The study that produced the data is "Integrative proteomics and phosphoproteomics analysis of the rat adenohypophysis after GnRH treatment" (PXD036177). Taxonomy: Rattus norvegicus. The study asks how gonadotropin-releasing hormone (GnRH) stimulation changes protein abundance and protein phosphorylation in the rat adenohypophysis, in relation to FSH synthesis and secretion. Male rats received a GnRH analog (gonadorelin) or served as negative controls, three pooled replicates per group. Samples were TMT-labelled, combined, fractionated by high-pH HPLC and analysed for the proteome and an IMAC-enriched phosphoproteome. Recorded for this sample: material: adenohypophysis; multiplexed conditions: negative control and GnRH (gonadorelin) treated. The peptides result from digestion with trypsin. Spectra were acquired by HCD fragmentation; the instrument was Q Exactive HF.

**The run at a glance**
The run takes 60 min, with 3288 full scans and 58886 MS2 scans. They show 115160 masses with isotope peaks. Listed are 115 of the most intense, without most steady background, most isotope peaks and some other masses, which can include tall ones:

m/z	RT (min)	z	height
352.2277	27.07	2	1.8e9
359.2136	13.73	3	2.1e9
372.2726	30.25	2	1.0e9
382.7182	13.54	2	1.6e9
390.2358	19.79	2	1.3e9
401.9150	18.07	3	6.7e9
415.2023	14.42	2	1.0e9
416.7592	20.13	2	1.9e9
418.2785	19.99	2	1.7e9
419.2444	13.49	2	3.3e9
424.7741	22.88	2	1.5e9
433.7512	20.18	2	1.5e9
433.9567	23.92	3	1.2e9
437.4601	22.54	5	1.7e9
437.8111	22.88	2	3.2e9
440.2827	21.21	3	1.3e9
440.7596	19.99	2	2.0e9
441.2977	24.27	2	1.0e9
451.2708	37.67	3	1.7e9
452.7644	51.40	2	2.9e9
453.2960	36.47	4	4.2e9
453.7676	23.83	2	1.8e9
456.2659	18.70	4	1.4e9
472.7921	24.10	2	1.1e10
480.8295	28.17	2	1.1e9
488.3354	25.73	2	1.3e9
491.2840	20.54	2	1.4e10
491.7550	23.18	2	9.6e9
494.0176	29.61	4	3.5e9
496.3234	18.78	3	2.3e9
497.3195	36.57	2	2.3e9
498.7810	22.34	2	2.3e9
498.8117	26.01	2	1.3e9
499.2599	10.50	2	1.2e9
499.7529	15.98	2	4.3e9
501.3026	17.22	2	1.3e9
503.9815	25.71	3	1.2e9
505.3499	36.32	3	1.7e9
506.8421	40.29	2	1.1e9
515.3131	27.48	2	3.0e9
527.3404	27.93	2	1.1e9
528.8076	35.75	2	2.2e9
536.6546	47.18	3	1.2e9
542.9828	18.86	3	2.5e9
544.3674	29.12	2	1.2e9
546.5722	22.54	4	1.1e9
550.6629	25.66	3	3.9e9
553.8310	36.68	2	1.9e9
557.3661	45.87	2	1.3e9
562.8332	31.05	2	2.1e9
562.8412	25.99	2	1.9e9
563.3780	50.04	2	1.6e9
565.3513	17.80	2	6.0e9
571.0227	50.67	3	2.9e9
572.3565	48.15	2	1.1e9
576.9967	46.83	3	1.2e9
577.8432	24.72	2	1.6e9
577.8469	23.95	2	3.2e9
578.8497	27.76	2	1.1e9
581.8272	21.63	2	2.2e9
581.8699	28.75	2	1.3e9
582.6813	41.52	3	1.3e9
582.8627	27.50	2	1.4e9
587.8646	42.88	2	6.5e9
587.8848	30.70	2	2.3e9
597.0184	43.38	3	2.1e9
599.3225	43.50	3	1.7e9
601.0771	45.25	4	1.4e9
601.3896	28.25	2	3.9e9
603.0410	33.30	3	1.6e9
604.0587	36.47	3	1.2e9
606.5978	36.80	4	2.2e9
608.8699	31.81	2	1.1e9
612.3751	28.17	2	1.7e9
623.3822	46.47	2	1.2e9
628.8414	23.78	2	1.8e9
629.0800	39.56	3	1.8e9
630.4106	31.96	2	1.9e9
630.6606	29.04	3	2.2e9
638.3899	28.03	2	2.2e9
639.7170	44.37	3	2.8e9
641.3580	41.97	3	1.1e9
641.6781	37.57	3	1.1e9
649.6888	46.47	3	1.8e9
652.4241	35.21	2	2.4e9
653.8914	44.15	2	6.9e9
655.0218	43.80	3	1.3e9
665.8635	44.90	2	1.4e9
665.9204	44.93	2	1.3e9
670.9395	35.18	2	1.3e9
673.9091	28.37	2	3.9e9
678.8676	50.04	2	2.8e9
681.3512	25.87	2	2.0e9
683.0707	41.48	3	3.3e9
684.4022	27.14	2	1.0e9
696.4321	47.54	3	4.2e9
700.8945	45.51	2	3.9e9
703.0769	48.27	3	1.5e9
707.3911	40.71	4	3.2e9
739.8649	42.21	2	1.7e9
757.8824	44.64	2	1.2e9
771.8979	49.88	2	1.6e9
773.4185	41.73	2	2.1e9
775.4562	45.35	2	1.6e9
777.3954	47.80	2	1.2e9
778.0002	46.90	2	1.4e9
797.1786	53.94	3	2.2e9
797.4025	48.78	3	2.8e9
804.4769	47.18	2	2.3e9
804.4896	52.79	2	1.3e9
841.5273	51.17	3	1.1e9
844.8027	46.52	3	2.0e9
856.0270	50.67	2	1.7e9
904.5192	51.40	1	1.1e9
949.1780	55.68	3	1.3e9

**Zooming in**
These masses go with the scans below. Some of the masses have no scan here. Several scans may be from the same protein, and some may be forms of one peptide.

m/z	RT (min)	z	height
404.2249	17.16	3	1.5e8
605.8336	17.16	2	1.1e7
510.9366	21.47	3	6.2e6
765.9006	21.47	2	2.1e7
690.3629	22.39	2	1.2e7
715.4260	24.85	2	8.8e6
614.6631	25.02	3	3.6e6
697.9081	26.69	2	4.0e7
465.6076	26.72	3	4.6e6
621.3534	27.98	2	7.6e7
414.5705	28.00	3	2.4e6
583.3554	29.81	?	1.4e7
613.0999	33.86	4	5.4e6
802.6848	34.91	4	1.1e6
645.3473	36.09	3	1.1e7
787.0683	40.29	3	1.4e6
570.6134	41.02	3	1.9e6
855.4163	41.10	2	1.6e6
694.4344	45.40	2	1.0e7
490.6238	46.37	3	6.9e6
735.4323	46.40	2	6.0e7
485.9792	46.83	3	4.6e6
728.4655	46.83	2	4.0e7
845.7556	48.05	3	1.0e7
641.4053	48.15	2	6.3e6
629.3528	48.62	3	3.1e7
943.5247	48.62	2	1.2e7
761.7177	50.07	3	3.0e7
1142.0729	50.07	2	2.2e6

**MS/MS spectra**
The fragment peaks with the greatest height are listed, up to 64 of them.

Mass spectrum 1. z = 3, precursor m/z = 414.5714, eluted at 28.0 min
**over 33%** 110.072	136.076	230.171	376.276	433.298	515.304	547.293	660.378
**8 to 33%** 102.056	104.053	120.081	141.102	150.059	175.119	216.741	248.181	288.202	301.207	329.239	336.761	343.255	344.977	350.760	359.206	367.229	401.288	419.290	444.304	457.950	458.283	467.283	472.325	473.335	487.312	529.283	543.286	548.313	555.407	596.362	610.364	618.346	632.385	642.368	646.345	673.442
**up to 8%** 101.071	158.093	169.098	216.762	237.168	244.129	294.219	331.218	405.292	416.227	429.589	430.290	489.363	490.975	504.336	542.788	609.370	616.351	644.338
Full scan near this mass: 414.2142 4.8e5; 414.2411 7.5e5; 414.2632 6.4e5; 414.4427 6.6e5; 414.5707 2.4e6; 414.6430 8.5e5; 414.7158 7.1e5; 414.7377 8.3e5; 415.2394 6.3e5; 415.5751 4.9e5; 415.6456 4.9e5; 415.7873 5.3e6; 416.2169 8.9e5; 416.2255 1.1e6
Possible peptides:
  (tmt)-EVGMYGK(tmt) 0.99
From: DNA damage-binding protein 1 (Ddb1, Q9ESW0)
Labelled peaks: 102.056 = Imm-E | 104.053 = Imm-M | 136.076 = Imm-Y | 230.171 = whole tag | 331.218 = a1 | 376.276 = y1 | 430.290 = a2 | 433.298 = y2 | 458.283 = b2 | 487.312 = a3 | 515.304 = b3 | 596.362 = y3 | 618.346 = a4 | 646.345 = b4

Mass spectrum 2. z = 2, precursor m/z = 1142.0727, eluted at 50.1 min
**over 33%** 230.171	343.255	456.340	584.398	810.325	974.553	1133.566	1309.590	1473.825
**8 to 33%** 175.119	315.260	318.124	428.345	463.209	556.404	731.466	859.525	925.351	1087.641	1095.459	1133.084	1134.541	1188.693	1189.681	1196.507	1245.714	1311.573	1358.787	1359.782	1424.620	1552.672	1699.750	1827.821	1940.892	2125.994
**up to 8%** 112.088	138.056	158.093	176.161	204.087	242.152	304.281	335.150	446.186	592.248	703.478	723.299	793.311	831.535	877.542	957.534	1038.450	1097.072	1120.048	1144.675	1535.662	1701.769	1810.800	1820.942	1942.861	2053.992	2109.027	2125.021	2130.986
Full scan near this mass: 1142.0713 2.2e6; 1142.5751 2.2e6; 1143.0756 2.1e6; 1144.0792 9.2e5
Possible peptides:
  (tmt)-LLQFQDLTGIDSMEQC(cam)R 0.99
From: FAS-associated factor 2 (rCG_24095, A6KAX8)
Labelled peaks: 112.088 = Imm-R-NH3 | 158.093 = y1-NH3 | 175.119 = y1 | 230.171 = whole tag | 242.152 = internal LQ | 315.260 = a1 | 318.124 = y2-NH3 | 335.150 = y2 | 343.255 = b1 | 428.345 = a2 | 446.186 = y3-NH3 | 456.340 = b2 | 463.209 = y3 | 556.404 = a3 | 584.398 = b3 | 592.248 = y4 | 723.299 = y5 | 731.466 = b4 | 810.325 = y6 | 831.535 = a5 | 859.525 = b5 | 925.351 = y7 | 957.534 = b6-NH3 | 974.553 = b6 | 1087.641 = b7 | 1095.459 = y9 | 1133.566 = p-NH3²⁺ | 1188.693 = b8 | 1196.507 = y10 | 1245.714 = b9 | 1309.590 = y11 | 1358.787 = b10 | 1359.782 = b10 13C | 1424.620 = y12 | 1473.825 = b11 | 1535.662 = y13-NH3 | 1552.672 = y13 | 1699.750 = y14 | 1820.942 = b14 | 1827.821 = y15 | 1940.892 = y16 | 2109.027 = b16

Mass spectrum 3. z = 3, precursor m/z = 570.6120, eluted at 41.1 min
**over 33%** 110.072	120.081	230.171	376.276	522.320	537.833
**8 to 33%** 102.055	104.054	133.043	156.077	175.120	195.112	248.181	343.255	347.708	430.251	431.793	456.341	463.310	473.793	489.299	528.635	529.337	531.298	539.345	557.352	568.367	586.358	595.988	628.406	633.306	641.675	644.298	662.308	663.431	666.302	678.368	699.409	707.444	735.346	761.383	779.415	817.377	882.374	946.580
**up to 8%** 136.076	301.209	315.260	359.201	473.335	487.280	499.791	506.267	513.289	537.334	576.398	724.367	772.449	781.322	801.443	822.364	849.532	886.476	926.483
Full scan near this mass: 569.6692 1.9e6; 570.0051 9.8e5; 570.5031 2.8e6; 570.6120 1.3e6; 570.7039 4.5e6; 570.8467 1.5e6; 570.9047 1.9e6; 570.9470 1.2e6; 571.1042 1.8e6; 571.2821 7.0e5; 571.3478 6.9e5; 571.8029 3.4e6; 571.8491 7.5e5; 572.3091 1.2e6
Possible peptides:
  (tmt)-LPQMETDC(cam)FSPR 0.99
From: Ubiquitin protein ligase E3 component n-recognin 4 (Ubr4, F1LQI5)
Labelled peaks: 102.055 = Imm-E | 104.054 = Imm-M | 120.081 = Imm-F | 133.043 = Imm-C(cam) | 175.120 = y1 | 230.171 = whole tag | 315.260 = a1 | 343.255 = b1 | 359.201 = y3 | 506.267 = y4 | 568.367 = b3 | 666.302 = y5 | 699.409 = b4 | 781.322 = y6 | 882.374 = y7

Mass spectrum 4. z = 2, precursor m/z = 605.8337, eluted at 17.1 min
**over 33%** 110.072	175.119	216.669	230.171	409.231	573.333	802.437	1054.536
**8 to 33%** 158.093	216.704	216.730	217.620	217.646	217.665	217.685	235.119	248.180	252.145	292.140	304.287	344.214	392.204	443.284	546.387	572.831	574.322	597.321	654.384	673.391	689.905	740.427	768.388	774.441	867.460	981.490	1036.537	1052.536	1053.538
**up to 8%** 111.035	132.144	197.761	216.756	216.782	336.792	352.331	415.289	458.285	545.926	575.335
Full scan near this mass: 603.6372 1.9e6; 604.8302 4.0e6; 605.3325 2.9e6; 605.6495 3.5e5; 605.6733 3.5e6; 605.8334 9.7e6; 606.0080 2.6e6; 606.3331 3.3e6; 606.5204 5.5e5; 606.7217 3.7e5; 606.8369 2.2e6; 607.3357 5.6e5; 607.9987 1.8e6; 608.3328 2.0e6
Possible peptides:
  (tmt)-NVMVEPHR 0.99
From: rRNA 2'-O-methyltransferase fibrillarin (Fbl, P22509)
Labelled peaks: 110.072 = Imm-H | 158.093 = y1-NH3 | 175.119 = y1 | 230.171 = whole tag | 235.119 = internal PH | 344.214 = b1 | 392.204 = y3-NH3 | 409.231 = y3 | 415.289 = a2 | 443.284 = b2 | 574.322 = b3 | 597.321 = p-NH3²⁺ | 673.391 = b4 | 768.388 = y6 | 774.441 = a5 | 802.437 = b5 | 867.460 = y7 | 1036.537 = b7

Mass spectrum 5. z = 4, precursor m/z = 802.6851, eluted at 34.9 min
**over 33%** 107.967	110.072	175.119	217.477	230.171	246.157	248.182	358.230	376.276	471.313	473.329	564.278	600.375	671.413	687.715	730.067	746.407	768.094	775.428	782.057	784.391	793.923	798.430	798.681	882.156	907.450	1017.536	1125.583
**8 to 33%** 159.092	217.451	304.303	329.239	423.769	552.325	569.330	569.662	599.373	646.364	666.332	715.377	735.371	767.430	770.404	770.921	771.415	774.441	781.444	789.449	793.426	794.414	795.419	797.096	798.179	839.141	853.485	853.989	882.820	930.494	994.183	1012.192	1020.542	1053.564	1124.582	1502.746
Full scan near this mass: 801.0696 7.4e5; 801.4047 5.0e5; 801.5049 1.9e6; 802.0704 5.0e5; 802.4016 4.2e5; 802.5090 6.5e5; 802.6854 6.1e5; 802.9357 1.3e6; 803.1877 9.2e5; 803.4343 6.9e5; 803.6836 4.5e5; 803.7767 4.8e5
Possible peptides:
  (tmt)-K(tmt)MQQENMK(tmt)PQEQLTLEPYER 0.90
From: rRNA 2'-O-methyltransferase fibrillarin (Fbl, P22509)
Labelled peaks: 175.119 = y1 | 230.171 = whole tag | 423.769 = b3²⁺ | 552.325 = b5²⁺ | 564.278 = y4 | 569.330 = b8³⁺ | 569.662 = b8³⁺ 13C | 730.067 = b12³⁺ | 798.179 = p-H2O⁴⁺ | 798.430 = p-NH3⁴⁺ | 798.681 = p-NH3⁴⁺ 13C | 839.141 = b15³⁺ | 853.485 = b8²⁺ | 853.989 = b8²⁺ 13C | 882.156 = b16³⁺ | 907.450 = y7 | 930.494 = y13²⁺ | 1020.542 = y8 | 1502.746 = y12

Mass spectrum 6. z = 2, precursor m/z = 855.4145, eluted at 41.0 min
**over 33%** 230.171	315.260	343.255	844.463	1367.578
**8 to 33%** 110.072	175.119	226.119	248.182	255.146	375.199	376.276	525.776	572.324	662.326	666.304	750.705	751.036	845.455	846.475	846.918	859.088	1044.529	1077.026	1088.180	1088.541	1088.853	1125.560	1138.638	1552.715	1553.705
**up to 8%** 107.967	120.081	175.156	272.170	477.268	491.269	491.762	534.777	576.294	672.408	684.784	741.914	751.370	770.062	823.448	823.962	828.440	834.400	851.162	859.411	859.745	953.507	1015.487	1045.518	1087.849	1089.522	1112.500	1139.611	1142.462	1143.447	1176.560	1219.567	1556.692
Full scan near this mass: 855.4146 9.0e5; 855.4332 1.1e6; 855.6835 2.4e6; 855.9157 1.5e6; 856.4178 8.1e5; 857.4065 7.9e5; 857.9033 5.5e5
The same neutral mass as scan 3, at another charge and at about the same time. Shared peaks include that scan's b1, y1 and y5.
Possible peptides:
  (tmt)-LPQMETDC(cam)FSPR 0.99
From: Ubiquitin protein ligase E3 component n-recognin 4 (Ubr4, F1LQI5)
Labelled peaks: 120.081 = Imm-F | 175.119 = y1 | 230.171 = whole tag | 255.146 = y2-NH3 | 272.170 = y2 | 315.260 = a1 | 343.255 = b1 | 666.304 = y5 | 1044.529 = b7 | 1142.462 = y9 | 1367.578 = y11

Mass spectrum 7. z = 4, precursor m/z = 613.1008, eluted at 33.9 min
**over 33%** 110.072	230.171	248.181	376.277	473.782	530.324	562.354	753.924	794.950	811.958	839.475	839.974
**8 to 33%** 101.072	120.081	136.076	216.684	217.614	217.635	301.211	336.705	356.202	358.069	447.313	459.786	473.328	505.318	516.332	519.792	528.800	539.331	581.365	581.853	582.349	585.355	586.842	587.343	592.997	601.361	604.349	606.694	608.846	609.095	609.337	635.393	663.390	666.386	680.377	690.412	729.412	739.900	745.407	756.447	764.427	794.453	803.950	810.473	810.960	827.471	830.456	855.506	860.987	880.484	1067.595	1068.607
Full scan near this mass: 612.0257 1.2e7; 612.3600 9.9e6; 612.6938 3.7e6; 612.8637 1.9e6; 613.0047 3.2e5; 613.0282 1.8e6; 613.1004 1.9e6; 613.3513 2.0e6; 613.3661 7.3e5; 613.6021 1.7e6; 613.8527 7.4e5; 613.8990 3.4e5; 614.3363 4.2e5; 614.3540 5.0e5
Possible peptides:
  (tmt)-NVGTQTLPTRPLDHQWK(tmt) 0.99
From: non-specific serine/threonine protein kinase (Cdc42bpg, D3Z837)
Labelled peaks: 101.072 = Imm-Q | 110.072 = Imm-H | 230.171 = whole tag | 376.277 = y1 | 562.354 = y2 | 601.361 = b4 | 608.846 = p-NH3⁴⁺ | 609.095 = p-NH3⁴⁺ 13C | 680.377 = internal PTRPLD | 690.412 = y3 | 729.412 = b5 | 745.407 = y10-NH3²⁺ | 753.924 = y10²⁺ | 810.473 = y11²⁺ | 811.958 = b13²⁺ | 827.471 = y4 | 830.456 = b6 | 860.987 = y12²⁺ | 880.484 = b14²⁺

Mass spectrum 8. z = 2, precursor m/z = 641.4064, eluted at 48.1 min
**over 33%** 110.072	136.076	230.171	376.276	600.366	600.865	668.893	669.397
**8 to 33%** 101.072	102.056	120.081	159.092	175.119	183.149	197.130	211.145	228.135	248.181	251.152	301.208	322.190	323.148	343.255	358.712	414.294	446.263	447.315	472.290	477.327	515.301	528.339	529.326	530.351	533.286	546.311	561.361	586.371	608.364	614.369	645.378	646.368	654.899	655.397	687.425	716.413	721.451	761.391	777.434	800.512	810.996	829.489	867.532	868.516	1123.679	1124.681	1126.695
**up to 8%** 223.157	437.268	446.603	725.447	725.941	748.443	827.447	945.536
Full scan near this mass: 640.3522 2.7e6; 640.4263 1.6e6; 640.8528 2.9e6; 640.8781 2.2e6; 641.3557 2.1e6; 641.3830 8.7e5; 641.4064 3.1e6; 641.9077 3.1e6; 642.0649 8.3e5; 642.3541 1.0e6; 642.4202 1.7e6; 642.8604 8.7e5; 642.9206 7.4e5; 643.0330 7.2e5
Possible peptides:
  (tmt)-ALFLMTK(tmt) 0.90
From: Mitogen-activated protein kinase kinase kinase kinase 3 (Map4k3, Q924I2)
Labelled peaks: 120.081 = Imm-F | 230.171 = whole tag | 301.208 = b1 | 376.276 = y1 | 414.294 = b2 | 477.327 = y2 | 561.361 = b3 | 608.364 = y3 | 721.451 = y4 | 868.516 = y5

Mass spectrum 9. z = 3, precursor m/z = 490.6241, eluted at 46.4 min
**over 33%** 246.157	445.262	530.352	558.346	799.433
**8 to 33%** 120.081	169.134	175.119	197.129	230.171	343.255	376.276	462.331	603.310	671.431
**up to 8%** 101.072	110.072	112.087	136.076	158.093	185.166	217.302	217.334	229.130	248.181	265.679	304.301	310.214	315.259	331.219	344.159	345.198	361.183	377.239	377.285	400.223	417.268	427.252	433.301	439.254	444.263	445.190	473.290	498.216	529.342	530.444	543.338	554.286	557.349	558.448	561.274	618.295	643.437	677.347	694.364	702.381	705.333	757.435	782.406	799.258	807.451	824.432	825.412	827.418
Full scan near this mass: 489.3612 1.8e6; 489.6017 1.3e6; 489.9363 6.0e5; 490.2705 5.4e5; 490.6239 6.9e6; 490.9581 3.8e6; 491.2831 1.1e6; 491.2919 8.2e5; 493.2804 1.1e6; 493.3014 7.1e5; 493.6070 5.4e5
Possible peptides:
  (tmt)-TNIIPVIEDAR 0.90
  (tmt)-TNIIPVLEDAR 0.10
The sequence fits with Ile and with Leu.
From: rRNA 2'-O-methyltransferase fibrillarin (Fbl, P22509)
Labelled peaks for the leading candidate: 112.087 = Imm-R-NH3 | 158.093 = y1-NH3 | 169.134 = internal PV-CO | 175.119 = y1 | 197.129 = internal PV | 229.130 = y2-NH3 | 230.171 = whole tag | 246.157 = y2 | 310.214 = internal IPV | 331.219 = b1 | 344.159 = y3-NH3 | 361.183 = y3 | 400.223 = y7²⁺ | 417.268 = a2 | 427.252 = b2-H2O | 439.254 = internal PVIE | 445.262 = b2 | 530.352 = a3 | 554.286 = internal PVIED | 558.346 = b3 | 603.310 = y5 | 643.437 = a4 | 671.431 = b4 | 702.381 = y6 | 782.406 = y7-NH3 | 799.433 = y7

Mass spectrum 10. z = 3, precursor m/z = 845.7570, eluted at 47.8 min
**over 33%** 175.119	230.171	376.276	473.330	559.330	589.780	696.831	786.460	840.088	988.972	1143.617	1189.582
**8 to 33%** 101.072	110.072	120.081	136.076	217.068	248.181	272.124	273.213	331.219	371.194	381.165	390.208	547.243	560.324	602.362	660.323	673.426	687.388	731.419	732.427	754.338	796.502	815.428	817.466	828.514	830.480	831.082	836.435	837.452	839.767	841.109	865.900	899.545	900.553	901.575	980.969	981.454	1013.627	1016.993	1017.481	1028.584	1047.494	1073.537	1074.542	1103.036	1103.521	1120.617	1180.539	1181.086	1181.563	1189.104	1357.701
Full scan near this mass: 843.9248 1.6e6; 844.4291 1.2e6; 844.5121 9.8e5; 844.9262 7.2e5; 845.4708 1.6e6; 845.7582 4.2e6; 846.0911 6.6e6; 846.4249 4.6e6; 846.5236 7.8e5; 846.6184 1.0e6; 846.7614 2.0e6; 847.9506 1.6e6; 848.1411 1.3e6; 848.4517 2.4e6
Possible peptides:
  (tmt)-TLDQVLEDVDRC(cam)C(cam)QALSQR 0.99
From: Metaxin 2 (Mtx2, A0A8I5ZX94)
Labelled peaks: 101.072 = Imm-Q | 175.119 = y1 | 230.171 = whole tag | 331.219 = b1 | 390.208 = y3 | 559.330 = b3 | 589.780 = y9²⁺ | 687.388 = b4 | 696.831 = y11²⁺ | 754.338 = y12²⁺ | 786.460 = b5 | 839.767 = p-H2O³⁺ | 840.088 = p-NH3³⁺ | 899.545 = b6 | 981.454 = b14²⁺ | 988.972 = y16²⁺ | 1016.993 = b15²⁺ | 1028.584 = b7 | 1073.537 = b16²⁺ | 1103.036 = y18²⁺ | 1143.617 = b8 | 1181.086 = b18²⁺ | 1357.701 = b10

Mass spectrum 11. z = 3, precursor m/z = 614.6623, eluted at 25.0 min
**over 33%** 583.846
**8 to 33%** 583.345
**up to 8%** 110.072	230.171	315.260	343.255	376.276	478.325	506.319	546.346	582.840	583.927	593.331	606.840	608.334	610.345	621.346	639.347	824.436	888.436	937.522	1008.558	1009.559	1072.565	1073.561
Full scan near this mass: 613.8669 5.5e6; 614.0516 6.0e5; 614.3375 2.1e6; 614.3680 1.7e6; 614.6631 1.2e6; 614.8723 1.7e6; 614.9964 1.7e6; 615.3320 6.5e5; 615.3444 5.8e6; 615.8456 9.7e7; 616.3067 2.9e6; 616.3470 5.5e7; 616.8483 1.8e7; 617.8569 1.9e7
Possible peptides:
  (tmt)-IHQESELHSYLTR 0.90
From: E3 ubiquitin-protein ligase CHIP (Stub1, A6HD62)
Labelled peaks: 110.072 = Imm-H | 230.171 = whole tag | 315.260 = a1 | 343.255 = b1 | 621.346 = y5-H2O | 639.347 = y5 | 824.436 = b5

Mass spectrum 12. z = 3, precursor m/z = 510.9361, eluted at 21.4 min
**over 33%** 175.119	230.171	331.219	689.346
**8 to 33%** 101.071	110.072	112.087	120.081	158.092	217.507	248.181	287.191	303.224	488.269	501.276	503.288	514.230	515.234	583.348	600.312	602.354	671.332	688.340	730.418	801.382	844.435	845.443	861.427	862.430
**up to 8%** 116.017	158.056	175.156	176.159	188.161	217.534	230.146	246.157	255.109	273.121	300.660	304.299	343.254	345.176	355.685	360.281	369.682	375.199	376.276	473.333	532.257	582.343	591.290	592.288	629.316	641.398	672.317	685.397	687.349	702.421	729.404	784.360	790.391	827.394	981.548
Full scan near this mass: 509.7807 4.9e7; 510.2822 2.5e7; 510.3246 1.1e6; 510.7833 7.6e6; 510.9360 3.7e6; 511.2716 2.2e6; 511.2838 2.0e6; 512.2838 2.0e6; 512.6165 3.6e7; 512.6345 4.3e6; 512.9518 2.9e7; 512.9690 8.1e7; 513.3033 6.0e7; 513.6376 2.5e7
Possible peptides:
  (tmt)-LC(cam)VQNSPQEAR 0.99
From: Cleavage stimulation factor subunit 2 (Cstf2, A0A8J8XR33)
Labelled peaks: 101.071 = Imm-Q | 112.087 = Imm-R-NH3 | 158.092 = y1-NH3 | 175.119 = y1 | 230.171 = whole tag | 246.157 = y2 | 300.660 = y5²⁺ | 343.254 = b1 | 375.199 = y3 | 503.288 = b2 | 600.312 = y5 | 602.354 = b3 | 687.349 = y6 | 702.421 = a4 | 730.418 = b4 | 784.360 = y7-NH3 | 801.382 = y7

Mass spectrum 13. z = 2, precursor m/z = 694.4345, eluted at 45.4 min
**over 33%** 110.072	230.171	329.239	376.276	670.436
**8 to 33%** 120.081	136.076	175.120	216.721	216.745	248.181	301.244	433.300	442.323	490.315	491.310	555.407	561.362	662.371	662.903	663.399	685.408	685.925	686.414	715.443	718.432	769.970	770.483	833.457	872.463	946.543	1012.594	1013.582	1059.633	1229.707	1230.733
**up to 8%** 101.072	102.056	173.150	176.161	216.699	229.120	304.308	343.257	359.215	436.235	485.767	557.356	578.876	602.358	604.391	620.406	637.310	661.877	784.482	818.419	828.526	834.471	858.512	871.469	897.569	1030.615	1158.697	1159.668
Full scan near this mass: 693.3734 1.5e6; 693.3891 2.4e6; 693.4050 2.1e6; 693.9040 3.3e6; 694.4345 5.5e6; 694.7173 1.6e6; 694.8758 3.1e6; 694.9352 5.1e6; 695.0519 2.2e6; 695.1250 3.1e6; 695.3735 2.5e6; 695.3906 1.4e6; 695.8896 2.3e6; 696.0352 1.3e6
Possible peptides:
  (tmt)-VLLDNLDK(tmt) 0.99
From: Mitochondrial inner membrane m-AAA protease component paraplegin (Spg7, Q7TT47)
Labelled peaks: 230.171 = whole tag | 301.244 = a1 | 329.239 = b1 | 376.276 = y1 | 442.323 = b2 | 491.310 = y2 | 555.407 = b3 | 604.391 = y3 | 670.436 = b4 | 685.925 = p-NH3²⁺ | 718.432 = y4 | 784.482 = b5 | 833.457 = y5 | 897.569 = b6 | 946.543 = y6 | 1012.594 = b7 | 1059.633 = y7

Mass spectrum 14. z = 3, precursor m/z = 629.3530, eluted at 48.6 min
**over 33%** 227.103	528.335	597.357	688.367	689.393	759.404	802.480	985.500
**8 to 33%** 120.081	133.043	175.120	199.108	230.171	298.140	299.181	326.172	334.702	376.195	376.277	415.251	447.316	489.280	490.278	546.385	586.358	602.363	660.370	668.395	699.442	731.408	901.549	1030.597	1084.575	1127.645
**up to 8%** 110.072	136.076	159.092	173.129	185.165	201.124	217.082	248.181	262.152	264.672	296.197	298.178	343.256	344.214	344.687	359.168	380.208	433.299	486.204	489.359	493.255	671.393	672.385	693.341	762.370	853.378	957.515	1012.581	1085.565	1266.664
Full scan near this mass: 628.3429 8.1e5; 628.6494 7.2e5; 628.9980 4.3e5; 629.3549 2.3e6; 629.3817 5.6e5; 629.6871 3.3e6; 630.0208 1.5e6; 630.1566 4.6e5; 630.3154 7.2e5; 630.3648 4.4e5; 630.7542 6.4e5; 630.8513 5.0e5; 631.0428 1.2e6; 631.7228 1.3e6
Possible peptides:
  (tmt)-NALC(cam)APEVISLINSR 0.99
From: FAS-associated factor 2 (rCG_24095, A6KAX8)
Labelled peaks: 133.043 = Imm-C(cam) | 173.129 = internal IS-CO | 175.120 = y1 | 199.108 = internal PE-CO | 201.124 = internal IS | 227.103 = internal PE | 230.171 = whole tag | 262.152 = y2 | 298.140 = internal APE | 326.172 = internal PEV | 344.214 = b1 | 359.168 = y3-NH3 | 376.195 = y3 | 415.251 = b2 | 489.280 = y4 | 528.335 = b3 | 602.363 = y5 | 660.370 = a4 | 688.367 = b4 | 689.393 = y6 | 731.408 = a5 | 759.404 = b5 | 802.480 = y7 | 901.549 = y8 | 985.500 = b7 | 1012.581 = y9-H2O | 1030.597 = y9 | 1084.575 = b8 | 1127.645 = y10 | 1266.664 = b10-H2O

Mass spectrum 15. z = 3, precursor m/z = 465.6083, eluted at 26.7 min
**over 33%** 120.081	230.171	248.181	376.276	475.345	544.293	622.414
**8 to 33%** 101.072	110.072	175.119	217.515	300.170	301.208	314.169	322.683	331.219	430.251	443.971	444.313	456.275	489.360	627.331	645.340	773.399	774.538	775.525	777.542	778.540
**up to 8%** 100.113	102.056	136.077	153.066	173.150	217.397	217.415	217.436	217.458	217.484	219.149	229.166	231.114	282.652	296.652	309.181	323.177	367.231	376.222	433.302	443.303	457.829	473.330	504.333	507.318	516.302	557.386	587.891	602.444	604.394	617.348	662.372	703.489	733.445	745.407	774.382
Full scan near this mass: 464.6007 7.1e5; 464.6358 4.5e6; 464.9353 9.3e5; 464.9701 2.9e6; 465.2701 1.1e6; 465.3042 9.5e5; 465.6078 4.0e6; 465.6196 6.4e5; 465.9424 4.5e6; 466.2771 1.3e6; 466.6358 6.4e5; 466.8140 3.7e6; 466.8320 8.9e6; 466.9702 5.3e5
Possible peptides:
  (tmt)-AENTQFVK(tmt) 0.99
From: Heme oxygenase 2 (Hmox2, P23711) (or a close relative)
Labelled peaks: 101.072 = Imm-Q | 102.056 = Imm-E | 120.081 = Imm-F | 230.171 = whole tag | 301.208 = b1 | 376.276 = y1 | 430.251 = b2 | 475.345 = y2 | 516.302 = a3 | 544.293 = b3 | 617.348 = a4 | 622.414 = y3 | 627.331 = b4-H2O | 645.340 = b4 | 733.445 = y4-NH3 | 745.407 = a5 | 773.399 = b5

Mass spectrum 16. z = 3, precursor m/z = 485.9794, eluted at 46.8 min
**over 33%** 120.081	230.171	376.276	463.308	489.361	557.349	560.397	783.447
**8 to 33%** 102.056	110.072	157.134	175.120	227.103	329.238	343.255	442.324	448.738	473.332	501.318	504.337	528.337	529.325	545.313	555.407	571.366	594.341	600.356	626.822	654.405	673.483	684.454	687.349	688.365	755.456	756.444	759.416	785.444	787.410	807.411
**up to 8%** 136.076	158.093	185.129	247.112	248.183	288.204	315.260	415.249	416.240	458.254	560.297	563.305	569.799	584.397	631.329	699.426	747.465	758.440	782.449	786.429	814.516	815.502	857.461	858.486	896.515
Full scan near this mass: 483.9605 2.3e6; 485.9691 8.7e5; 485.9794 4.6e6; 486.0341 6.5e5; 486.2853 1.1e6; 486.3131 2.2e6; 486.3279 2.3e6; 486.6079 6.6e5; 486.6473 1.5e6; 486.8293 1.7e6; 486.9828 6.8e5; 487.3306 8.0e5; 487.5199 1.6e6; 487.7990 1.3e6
Possible peptides:
  (tmt)-IVDPEIALK(tmt) 0.99
From: Cleavage stimulation factor subunit 2 (Cstf2, A0A8J8XR33)
Labelled peaks: 102.056 = Imm-E | 157.134 = internal IA-CO | 185.129 = internal IA | 227.103 = internal PE | 230.171 = whole tag | 315.260 = a1 | 343.255 = b1 | 376.276 = y1 | 442.324 = b2 | 489.361 = y2 | 557.349 = b3 | 560.397 = y3 | 654.405 = b4 | 673.483 = y4 | 755.456 = a5 | 783.447 = b5

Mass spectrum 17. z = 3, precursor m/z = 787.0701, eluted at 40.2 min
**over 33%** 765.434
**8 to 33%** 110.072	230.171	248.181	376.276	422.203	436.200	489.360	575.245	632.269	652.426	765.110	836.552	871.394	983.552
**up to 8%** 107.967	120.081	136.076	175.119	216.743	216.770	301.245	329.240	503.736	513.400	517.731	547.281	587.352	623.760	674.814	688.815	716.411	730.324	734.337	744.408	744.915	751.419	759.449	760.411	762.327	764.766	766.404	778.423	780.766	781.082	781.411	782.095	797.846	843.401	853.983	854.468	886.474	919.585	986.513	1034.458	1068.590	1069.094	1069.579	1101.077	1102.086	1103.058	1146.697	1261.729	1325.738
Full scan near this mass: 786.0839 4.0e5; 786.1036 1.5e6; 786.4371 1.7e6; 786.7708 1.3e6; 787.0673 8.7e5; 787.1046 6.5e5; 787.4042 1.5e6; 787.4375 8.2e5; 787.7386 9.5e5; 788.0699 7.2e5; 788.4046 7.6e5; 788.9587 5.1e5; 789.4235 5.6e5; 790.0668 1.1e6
Possible peptides:
  (tmt)-TEC(cam)NHYN(deam)NIM(ox)ALYLK(tmt) 0.90
  (tmt)-TEC(cam)NHYNN(deam)IM(ox)ALYLK(tmt) 0.10
Localization is not certain.
From: DNA damage-binding protein 1 (Ddb1, Q9ESW0)
Labelled peaks for the leading candidate: 110.072 = Imm-H | 136.076 = Imm-Y | 230.171 = whole tag | 376.276 = y1 | 436.200 = b5²⁺ | 489.360 = y2 | 517.731 = b6²⁺ | 575.245 = b7²⁺ | 623.760 = b8-NH3²⁺ | 632.269 = b8²⁺ | 652.426 = y3 | 688.815 = b9²⁺ | 734.337 = b4 | 762.327 = b10²⁺ | 797.846 = b11²⁺ | 836.552 = y5 | 843.401 = a5 | 871.394 = b5 | 919.585 = y6-CH4SO | 1034.458 = b6 | 1261.729 = y9-CH4SO | 1325.738 = y9

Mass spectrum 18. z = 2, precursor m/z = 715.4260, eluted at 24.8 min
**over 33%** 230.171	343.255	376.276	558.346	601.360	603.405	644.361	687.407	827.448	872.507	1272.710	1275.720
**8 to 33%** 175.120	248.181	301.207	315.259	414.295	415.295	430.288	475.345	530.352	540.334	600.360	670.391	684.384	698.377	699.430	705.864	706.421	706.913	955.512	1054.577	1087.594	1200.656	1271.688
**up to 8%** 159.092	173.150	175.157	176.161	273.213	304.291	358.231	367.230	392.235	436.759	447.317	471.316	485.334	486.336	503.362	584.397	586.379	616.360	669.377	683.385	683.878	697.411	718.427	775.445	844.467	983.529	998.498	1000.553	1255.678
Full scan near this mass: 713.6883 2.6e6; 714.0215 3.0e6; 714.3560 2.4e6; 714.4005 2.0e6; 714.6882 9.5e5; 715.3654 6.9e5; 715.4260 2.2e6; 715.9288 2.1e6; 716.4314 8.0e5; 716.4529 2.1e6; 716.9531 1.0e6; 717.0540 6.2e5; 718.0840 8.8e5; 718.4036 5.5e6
Possible peptides:
  (tmt)-LSQPGDQVK(tmt) 0.99
From: Serine protease inhibitor A3M (Serpina3m, Q63556)
Labelled peaks: 230.171 = whole tag | 315.259 = a1 | 343.255 = b1 | 376.276 = y1 | 430.288 = b2 | 436.759 = y6²⁺ | 475.345 = y2 | 530.352 = a3 | 540.334 = b3-H2O | 558.346 = b3 | 586.379 = y3-NH3 | 603.405 = y3 | 706.421 = p-H2O²⁺ | 706.913 = p-NH3²⁺ | 718.427 = y4 | 775.445 = y5 | 827.448 = b6 | 872.507 = y6 | 955.512 = b7 | 983.529 = y7-NH3 | 1054.577 = b8 | 1087.594 = y8

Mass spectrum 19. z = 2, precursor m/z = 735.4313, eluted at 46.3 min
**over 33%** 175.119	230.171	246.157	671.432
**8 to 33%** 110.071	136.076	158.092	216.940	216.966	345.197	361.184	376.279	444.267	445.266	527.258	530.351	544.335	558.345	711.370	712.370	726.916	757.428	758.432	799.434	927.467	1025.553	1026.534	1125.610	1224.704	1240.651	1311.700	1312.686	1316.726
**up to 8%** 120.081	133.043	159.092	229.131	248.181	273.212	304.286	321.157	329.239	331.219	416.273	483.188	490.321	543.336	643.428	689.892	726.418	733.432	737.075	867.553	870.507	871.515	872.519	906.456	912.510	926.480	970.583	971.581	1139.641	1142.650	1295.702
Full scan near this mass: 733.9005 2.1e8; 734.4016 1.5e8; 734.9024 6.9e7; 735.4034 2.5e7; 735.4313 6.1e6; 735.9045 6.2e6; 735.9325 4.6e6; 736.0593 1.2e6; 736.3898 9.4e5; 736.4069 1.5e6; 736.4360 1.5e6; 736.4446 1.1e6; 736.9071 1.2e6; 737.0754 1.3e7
The same neutral mass as scan 9, at another charge and at about the same time. The peaks in common include scan 9's b1, b2, b3, b4, y1, y2, y3 and y7.
Possible peptides:
  (tmt)-TNIIPVIEDAR 0.90
  (tmt)-TNIIPVLEDAR 0.10
The sequence fits with Ile and with Leu.
From: rRNA 2'-O-methyltransferase fibrillarin (Fbl, P22509)
Labelled peaks for the leading candidate: 158.092 = y1-NH3 | 175.119 = y1 | 229.131 = y2-NH3 | 230.171 = whole tag | 246.157 = y2 | 331.219 = b1 | 361.184 = y3 | 445.266 = b2 | 530.351 = a3 | 558.345 = b3 | 671.432 = b4 | 726.916 = p-NH3²⁺ | 799.434 = y7 | 867.553 = b6 | 912.510 = y8 | 1139.641 = y10 | 1224.704 = b9

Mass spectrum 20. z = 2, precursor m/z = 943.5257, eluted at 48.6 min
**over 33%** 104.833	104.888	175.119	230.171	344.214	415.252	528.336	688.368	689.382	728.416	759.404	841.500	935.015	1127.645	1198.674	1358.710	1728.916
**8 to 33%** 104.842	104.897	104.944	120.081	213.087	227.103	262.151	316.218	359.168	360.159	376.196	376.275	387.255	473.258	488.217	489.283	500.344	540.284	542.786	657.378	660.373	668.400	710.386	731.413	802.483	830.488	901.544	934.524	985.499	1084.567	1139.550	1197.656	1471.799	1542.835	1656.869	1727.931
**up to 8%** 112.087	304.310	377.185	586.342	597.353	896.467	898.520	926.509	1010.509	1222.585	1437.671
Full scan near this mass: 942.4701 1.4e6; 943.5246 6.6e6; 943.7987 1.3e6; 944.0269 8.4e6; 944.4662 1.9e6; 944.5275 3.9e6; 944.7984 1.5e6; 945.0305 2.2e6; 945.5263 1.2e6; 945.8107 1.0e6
The same neutral mass as scan 14, in a different charge state and at about the same time. Recurring here: that scan's b8, y1, y2, y3, y4, y7, y8 and y10.
Possible peptides:
  (tmt)-NALC(cam)APEVISLINSR 0.99
From: FAS-associated factor 2 (rCG_24095, A6KAX8)
Labelled peaks: 112.087 = Imm-R-NH3 | 175.119 = y1 | 227.103 = internal PE | 230.171 = whole tag | 262.151 = y2 | 316.218 = a1 | 344.214 = b1 | 359.168 = y3-NH3 | 376.196 = y3 | 387.255 = a2 | 415.252 = b2 | 489.283 = y4 | 500.344 = a3 | 528.336 = b3 | 660.373 = a4 | 688.368 = b4 | 731.413 = a5 | 759.404 = b5 | 802.483 = y7 | 901.544 = y8 | 934.524 = p-H2O²⁺ | 935.015 = p-NH3²⁺ | 985.499 = b7 | 1084.567 = b8 | 1127.645 = y10 | 1197.656 = b9 | 1198.674 = y11 | 1358.710 = y12 | 1471.799 = y13 | 1542.835 = y14

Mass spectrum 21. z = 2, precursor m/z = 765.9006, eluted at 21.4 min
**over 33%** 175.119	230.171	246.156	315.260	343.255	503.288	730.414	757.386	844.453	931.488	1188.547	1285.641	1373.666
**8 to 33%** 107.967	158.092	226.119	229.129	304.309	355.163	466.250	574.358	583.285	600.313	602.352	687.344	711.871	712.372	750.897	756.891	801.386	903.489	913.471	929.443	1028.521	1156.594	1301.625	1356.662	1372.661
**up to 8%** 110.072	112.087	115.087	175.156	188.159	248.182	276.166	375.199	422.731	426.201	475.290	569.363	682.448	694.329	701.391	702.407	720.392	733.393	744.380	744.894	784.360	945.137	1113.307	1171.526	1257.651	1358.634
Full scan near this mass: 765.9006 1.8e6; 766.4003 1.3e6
Same neutral mass as scan 12, in a different charge state and at about the same time. The peaks in common include scan 12's b3, b4, y1, y2, y3, y5, y6 and y7.
Possible peptides:
  (tmt)-LC(cam)VQNSPQEAR 0.99
From: Cleavage stimulation factor subunit 2 (Cstf2, A0A8J8XR33)
Labelled peaks: 112.087 = Imm-R-NH3 | 158.092 = y1-NH3 | 175.119 = y1 | 226.119 = internal PQ | 229.129 = y2-NH3 | 230.171 = whole tag | 246.156 = y2 | 315.260 = a1 | 343.255 = b1 | 355.163 = internal PQE | 375.199 = y3 | 426.201 = internal PQEA | 475.290 = a2 | 503.288 = b2 | 574.358 = a3 | 583.285 = y5-NH3 | 600.313 = y5 | 602.352 = b3 | 687.344 = y6 | 730.414 = b4 | 756.891 = p-H2O²⁺ | 757.386 = p-NH3²⁺ | 784.360 = y7-NH3 | 801.386 = y7 | 844.453 = b5 | 903.489 = a6 | 913.471 = b6-H2O | 929.443 = y8 | 931.488 = b6 | 1156.594 = b8 | 1171.526 = y10-NH3 | 1188.547 = y10 | 1257.651 = a9 | 1285.641 = b9 | 1356.662 = b10

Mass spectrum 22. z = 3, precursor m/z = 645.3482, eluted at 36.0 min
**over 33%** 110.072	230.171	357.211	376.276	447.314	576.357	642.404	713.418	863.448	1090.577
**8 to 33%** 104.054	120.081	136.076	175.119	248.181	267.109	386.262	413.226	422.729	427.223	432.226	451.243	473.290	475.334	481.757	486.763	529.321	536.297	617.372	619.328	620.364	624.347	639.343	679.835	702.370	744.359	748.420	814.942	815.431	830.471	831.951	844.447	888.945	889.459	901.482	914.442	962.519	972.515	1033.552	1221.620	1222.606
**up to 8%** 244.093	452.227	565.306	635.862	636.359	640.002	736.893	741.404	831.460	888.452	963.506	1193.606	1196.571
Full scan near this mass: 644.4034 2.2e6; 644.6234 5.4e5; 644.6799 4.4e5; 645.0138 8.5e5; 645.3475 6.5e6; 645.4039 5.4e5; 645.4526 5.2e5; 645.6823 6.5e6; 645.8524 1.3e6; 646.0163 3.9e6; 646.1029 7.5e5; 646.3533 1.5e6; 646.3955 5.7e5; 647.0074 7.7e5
Possible peptides:
  (tmt)-GVSFQDVAGMHEAK(tmt) 0.99
From: Mitochondrial inner membrane m-AAA protease component paraplegin (Spg7, Q7TT47)
Labelled peaks: 104.054 = Imm-M | 110.072 = Imm-H | 120.081 = Imm-F | 230.171 = whole tag | 244.093 = internal QD | 267.109 = internal HE | 357.211 = y4²⁺ | 376.276 = y1 | 386.262 = b2 | 422.729 = y5²⁺ | 447.314 = y2 | 451.243 = y6²⁺ | 473.290 = b3 | 486.763 = y7²⁺ | 536.297 = y8²⁺ | 576.357 = y3 | 620.364 = b4 | 639.343 = p-H2O³⁺ | 679.835 = b11²⁺ | 713.418 = y4 | 744.359 = b12²⁺ | 748.420 = b5 | 815.431 = y13-H2O²⁺ | 844.447 = y5 | 863.448 = b6 | 901.482 = y6 | 962.519 = b7 | 972.515 = y7 | 1033.552 = b8 | 1090.577 = b9 | 1221.620 = b10

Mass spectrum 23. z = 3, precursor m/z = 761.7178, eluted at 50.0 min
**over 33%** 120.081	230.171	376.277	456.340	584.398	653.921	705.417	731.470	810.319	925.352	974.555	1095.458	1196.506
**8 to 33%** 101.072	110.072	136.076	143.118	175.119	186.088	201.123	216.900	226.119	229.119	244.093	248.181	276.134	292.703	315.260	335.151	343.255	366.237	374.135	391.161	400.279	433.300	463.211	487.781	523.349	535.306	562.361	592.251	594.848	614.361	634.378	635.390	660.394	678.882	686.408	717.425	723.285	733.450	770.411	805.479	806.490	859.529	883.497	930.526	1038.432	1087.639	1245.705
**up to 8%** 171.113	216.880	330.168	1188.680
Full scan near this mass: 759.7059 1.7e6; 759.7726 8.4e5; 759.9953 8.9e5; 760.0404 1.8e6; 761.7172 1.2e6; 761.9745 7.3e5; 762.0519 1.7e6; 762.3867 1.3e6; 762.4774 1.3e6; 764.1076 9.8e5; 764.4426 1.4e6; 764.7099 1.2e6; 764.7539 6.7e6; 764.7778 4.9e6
The same neutral mass as scan 2, in a different charge state and at about the same time. The peaks in common include that scan's y1, y2, y3, y4, y6, y7, y9 and y10.
Possible peptides:
  (tmt)-LLQFQDLTGIDSMEQC(cam)R 0.99
From: FAS-associated factor 2 (rCG_24095, A6KAX8)
Labelled peaks: 101.072 = Imm-Q | 120.081 = Imm-F | 143.118 = internal GI-CO | 171.113 = internal GI | 175.119 = y1 | 201.123 = internal DL-CO | 229.119 = internal DL | 230.171 = whole tag | 244.093 = internal QD | 276.134 = internal QF | 315.260 = a1 | 330.168 = internal DLT | 335.151 = y2 | 343.255 = b1 | 391.161 = internal FQD | 456.340 = b2 | 463.211 = y3 | 584.398 = b3 | 592.251 = y4 | 731.470 = b4 | 810.319 = y6 | 859.529 = b5 | 925.352 = y7 | 974.555 = b6 | 1038.432 = y8 | 1087.639 = b7 | 1095.458 = y9 | 1188.680 = b8 | 1196.506 = y10 | 1245.705 = b9

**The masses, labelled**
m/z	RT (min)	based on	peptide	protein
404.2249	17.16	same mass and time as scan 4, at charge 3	(tmt)-NVMVEPHR	Fbl
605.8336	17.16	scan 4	(tmt)-NVMVEPHR	Fbl
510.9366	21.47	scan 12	(tmt)-LC(cam)VQNSPQEAR	Cstf2
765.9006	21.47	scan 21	(tmt)-LC(cam)VQNSPQEAR	Cstf2
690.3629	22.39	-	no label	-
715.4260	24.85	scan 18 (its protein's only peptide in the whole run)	(tmt)-LSQPGDQVK(tmt)	Serpina3m (rests on one peptide)
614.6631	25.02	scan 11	(tmt)-IHQESELHSYLTR	Stub1
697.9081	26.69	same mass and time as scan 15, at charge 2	(tmt)-AENTQFVK(tmt)	Hmox2 (or a close relative)
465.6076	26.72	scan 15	(tmt)-AENTQFVK(tmt)	Hmox2 (or a close relative)
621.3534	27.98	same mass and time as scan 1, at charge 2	(tmt)-EVGMYGK(tmt)	Ddb1
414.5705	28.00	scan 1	(tmt)-EVGMYGK(tmt)	Ddb1
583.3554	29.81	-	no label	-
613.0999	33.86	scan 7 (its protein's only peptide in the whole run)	(tmt)-NVGTQTLPTRPLDHQWK(tmt)	Cdc42bpg (rests on one peptide)
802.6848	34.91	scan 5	(tmt)-K(tmt)MQQENMK(tmt)PQEQLTLEPYER	Fbl
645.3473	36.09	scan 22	(tmt)-GVSFQDVAGMHEAK(tmt)	Spg7
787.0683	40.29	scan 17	(tmt)-TEC(cam)NHYN(deam)NIM(ox)ALYLK(tmt) (site uncertain)	Ddb1
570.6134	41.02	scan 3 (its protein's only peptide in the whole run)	(tmt)-LPQMETDC(cam)FSPR	Ubr4 (rests on one peptide)
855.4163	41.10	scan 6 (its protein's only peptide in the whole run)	(tmt)-LPQMETDC(cam)FSPR	Ubr4 (rests on one peptide)
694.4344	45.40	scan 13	(tmt)-VLLDNLDK(tmt)	Spg7
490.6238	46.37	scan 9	(tmt)-TNIIPVIEDAR	Fbl
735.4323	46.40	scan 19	(tmt)-TNIIPVIEDAR	Fbl
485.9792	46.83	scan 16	(tmt)-IVDPEIALK(tmt)	Cstf2
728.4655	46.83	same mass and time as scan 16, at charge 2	(tmt)-IVDPEIALK(tmt)	Cstf2
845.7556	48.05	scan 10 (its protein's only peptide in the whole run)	(tmt)-TLDQVLEDVDRC(cam)C(cam)QALSQR	Mtx2 (rests on one peptide)
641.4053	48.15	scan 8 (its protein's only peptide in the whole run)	(tmt)-ALFLMTK(tmt)	Map4k3 (rests on one peptide)
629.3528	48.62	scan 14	(tmt)-NALC(cam)APEVISLINSR	FAS-associated factor 2 (A6KAX8)
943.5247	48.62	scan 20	(tmt)-NALC(cam)APEVISLINSR	FAS-associated factor 2 (A6KAX8)
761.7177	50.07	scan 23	(tmt)-LLQFQDLTGIDSMEQC(cam)R	FAS-associated factor 2 (A6KAX8)
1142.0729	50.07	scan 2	(tmt)-LLQFQDLTGIDSMEQC(cam)R	FAS-associated factor 2 (A6KAX8)

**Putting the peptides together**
- Scans 1 and 17: 2 peptides of DNA damage-binding protein 1 (Ddb1, Q9ESW0). These scans cover residues 54-60 and 901-915 of its 1140 residues.
- Scans 2, 14, 20 and 23: 2 peptides of FAS-associated factor 2 (rCG_24095, A6KAX8). These scans cover residues 17-33 and 172-186 of its 426 residues.
- Scans 4, 5, 9 and 19: 3 peptides of rRNA 2'-O-methyltransferase fibrillarin (Fbl, P22509). These scans cover residues 91-98, 214-224 and 291-310 of its 327 residues.
- Scans 12, 16 and 21: 2 peptides of Cleavage stimulation factor subunit 2 (Cstf2, A0A8J8XR33). These scans cover residues 149-159 and 181-189 of its 624 residues.
- Scans 13 and 22: 2 peptides of Mitochondrial inner membrane m-AAA protease component paraplegin (Spg7, Q7TT47). These scans cover residues 305-318 and 717-724 of its 781 residues.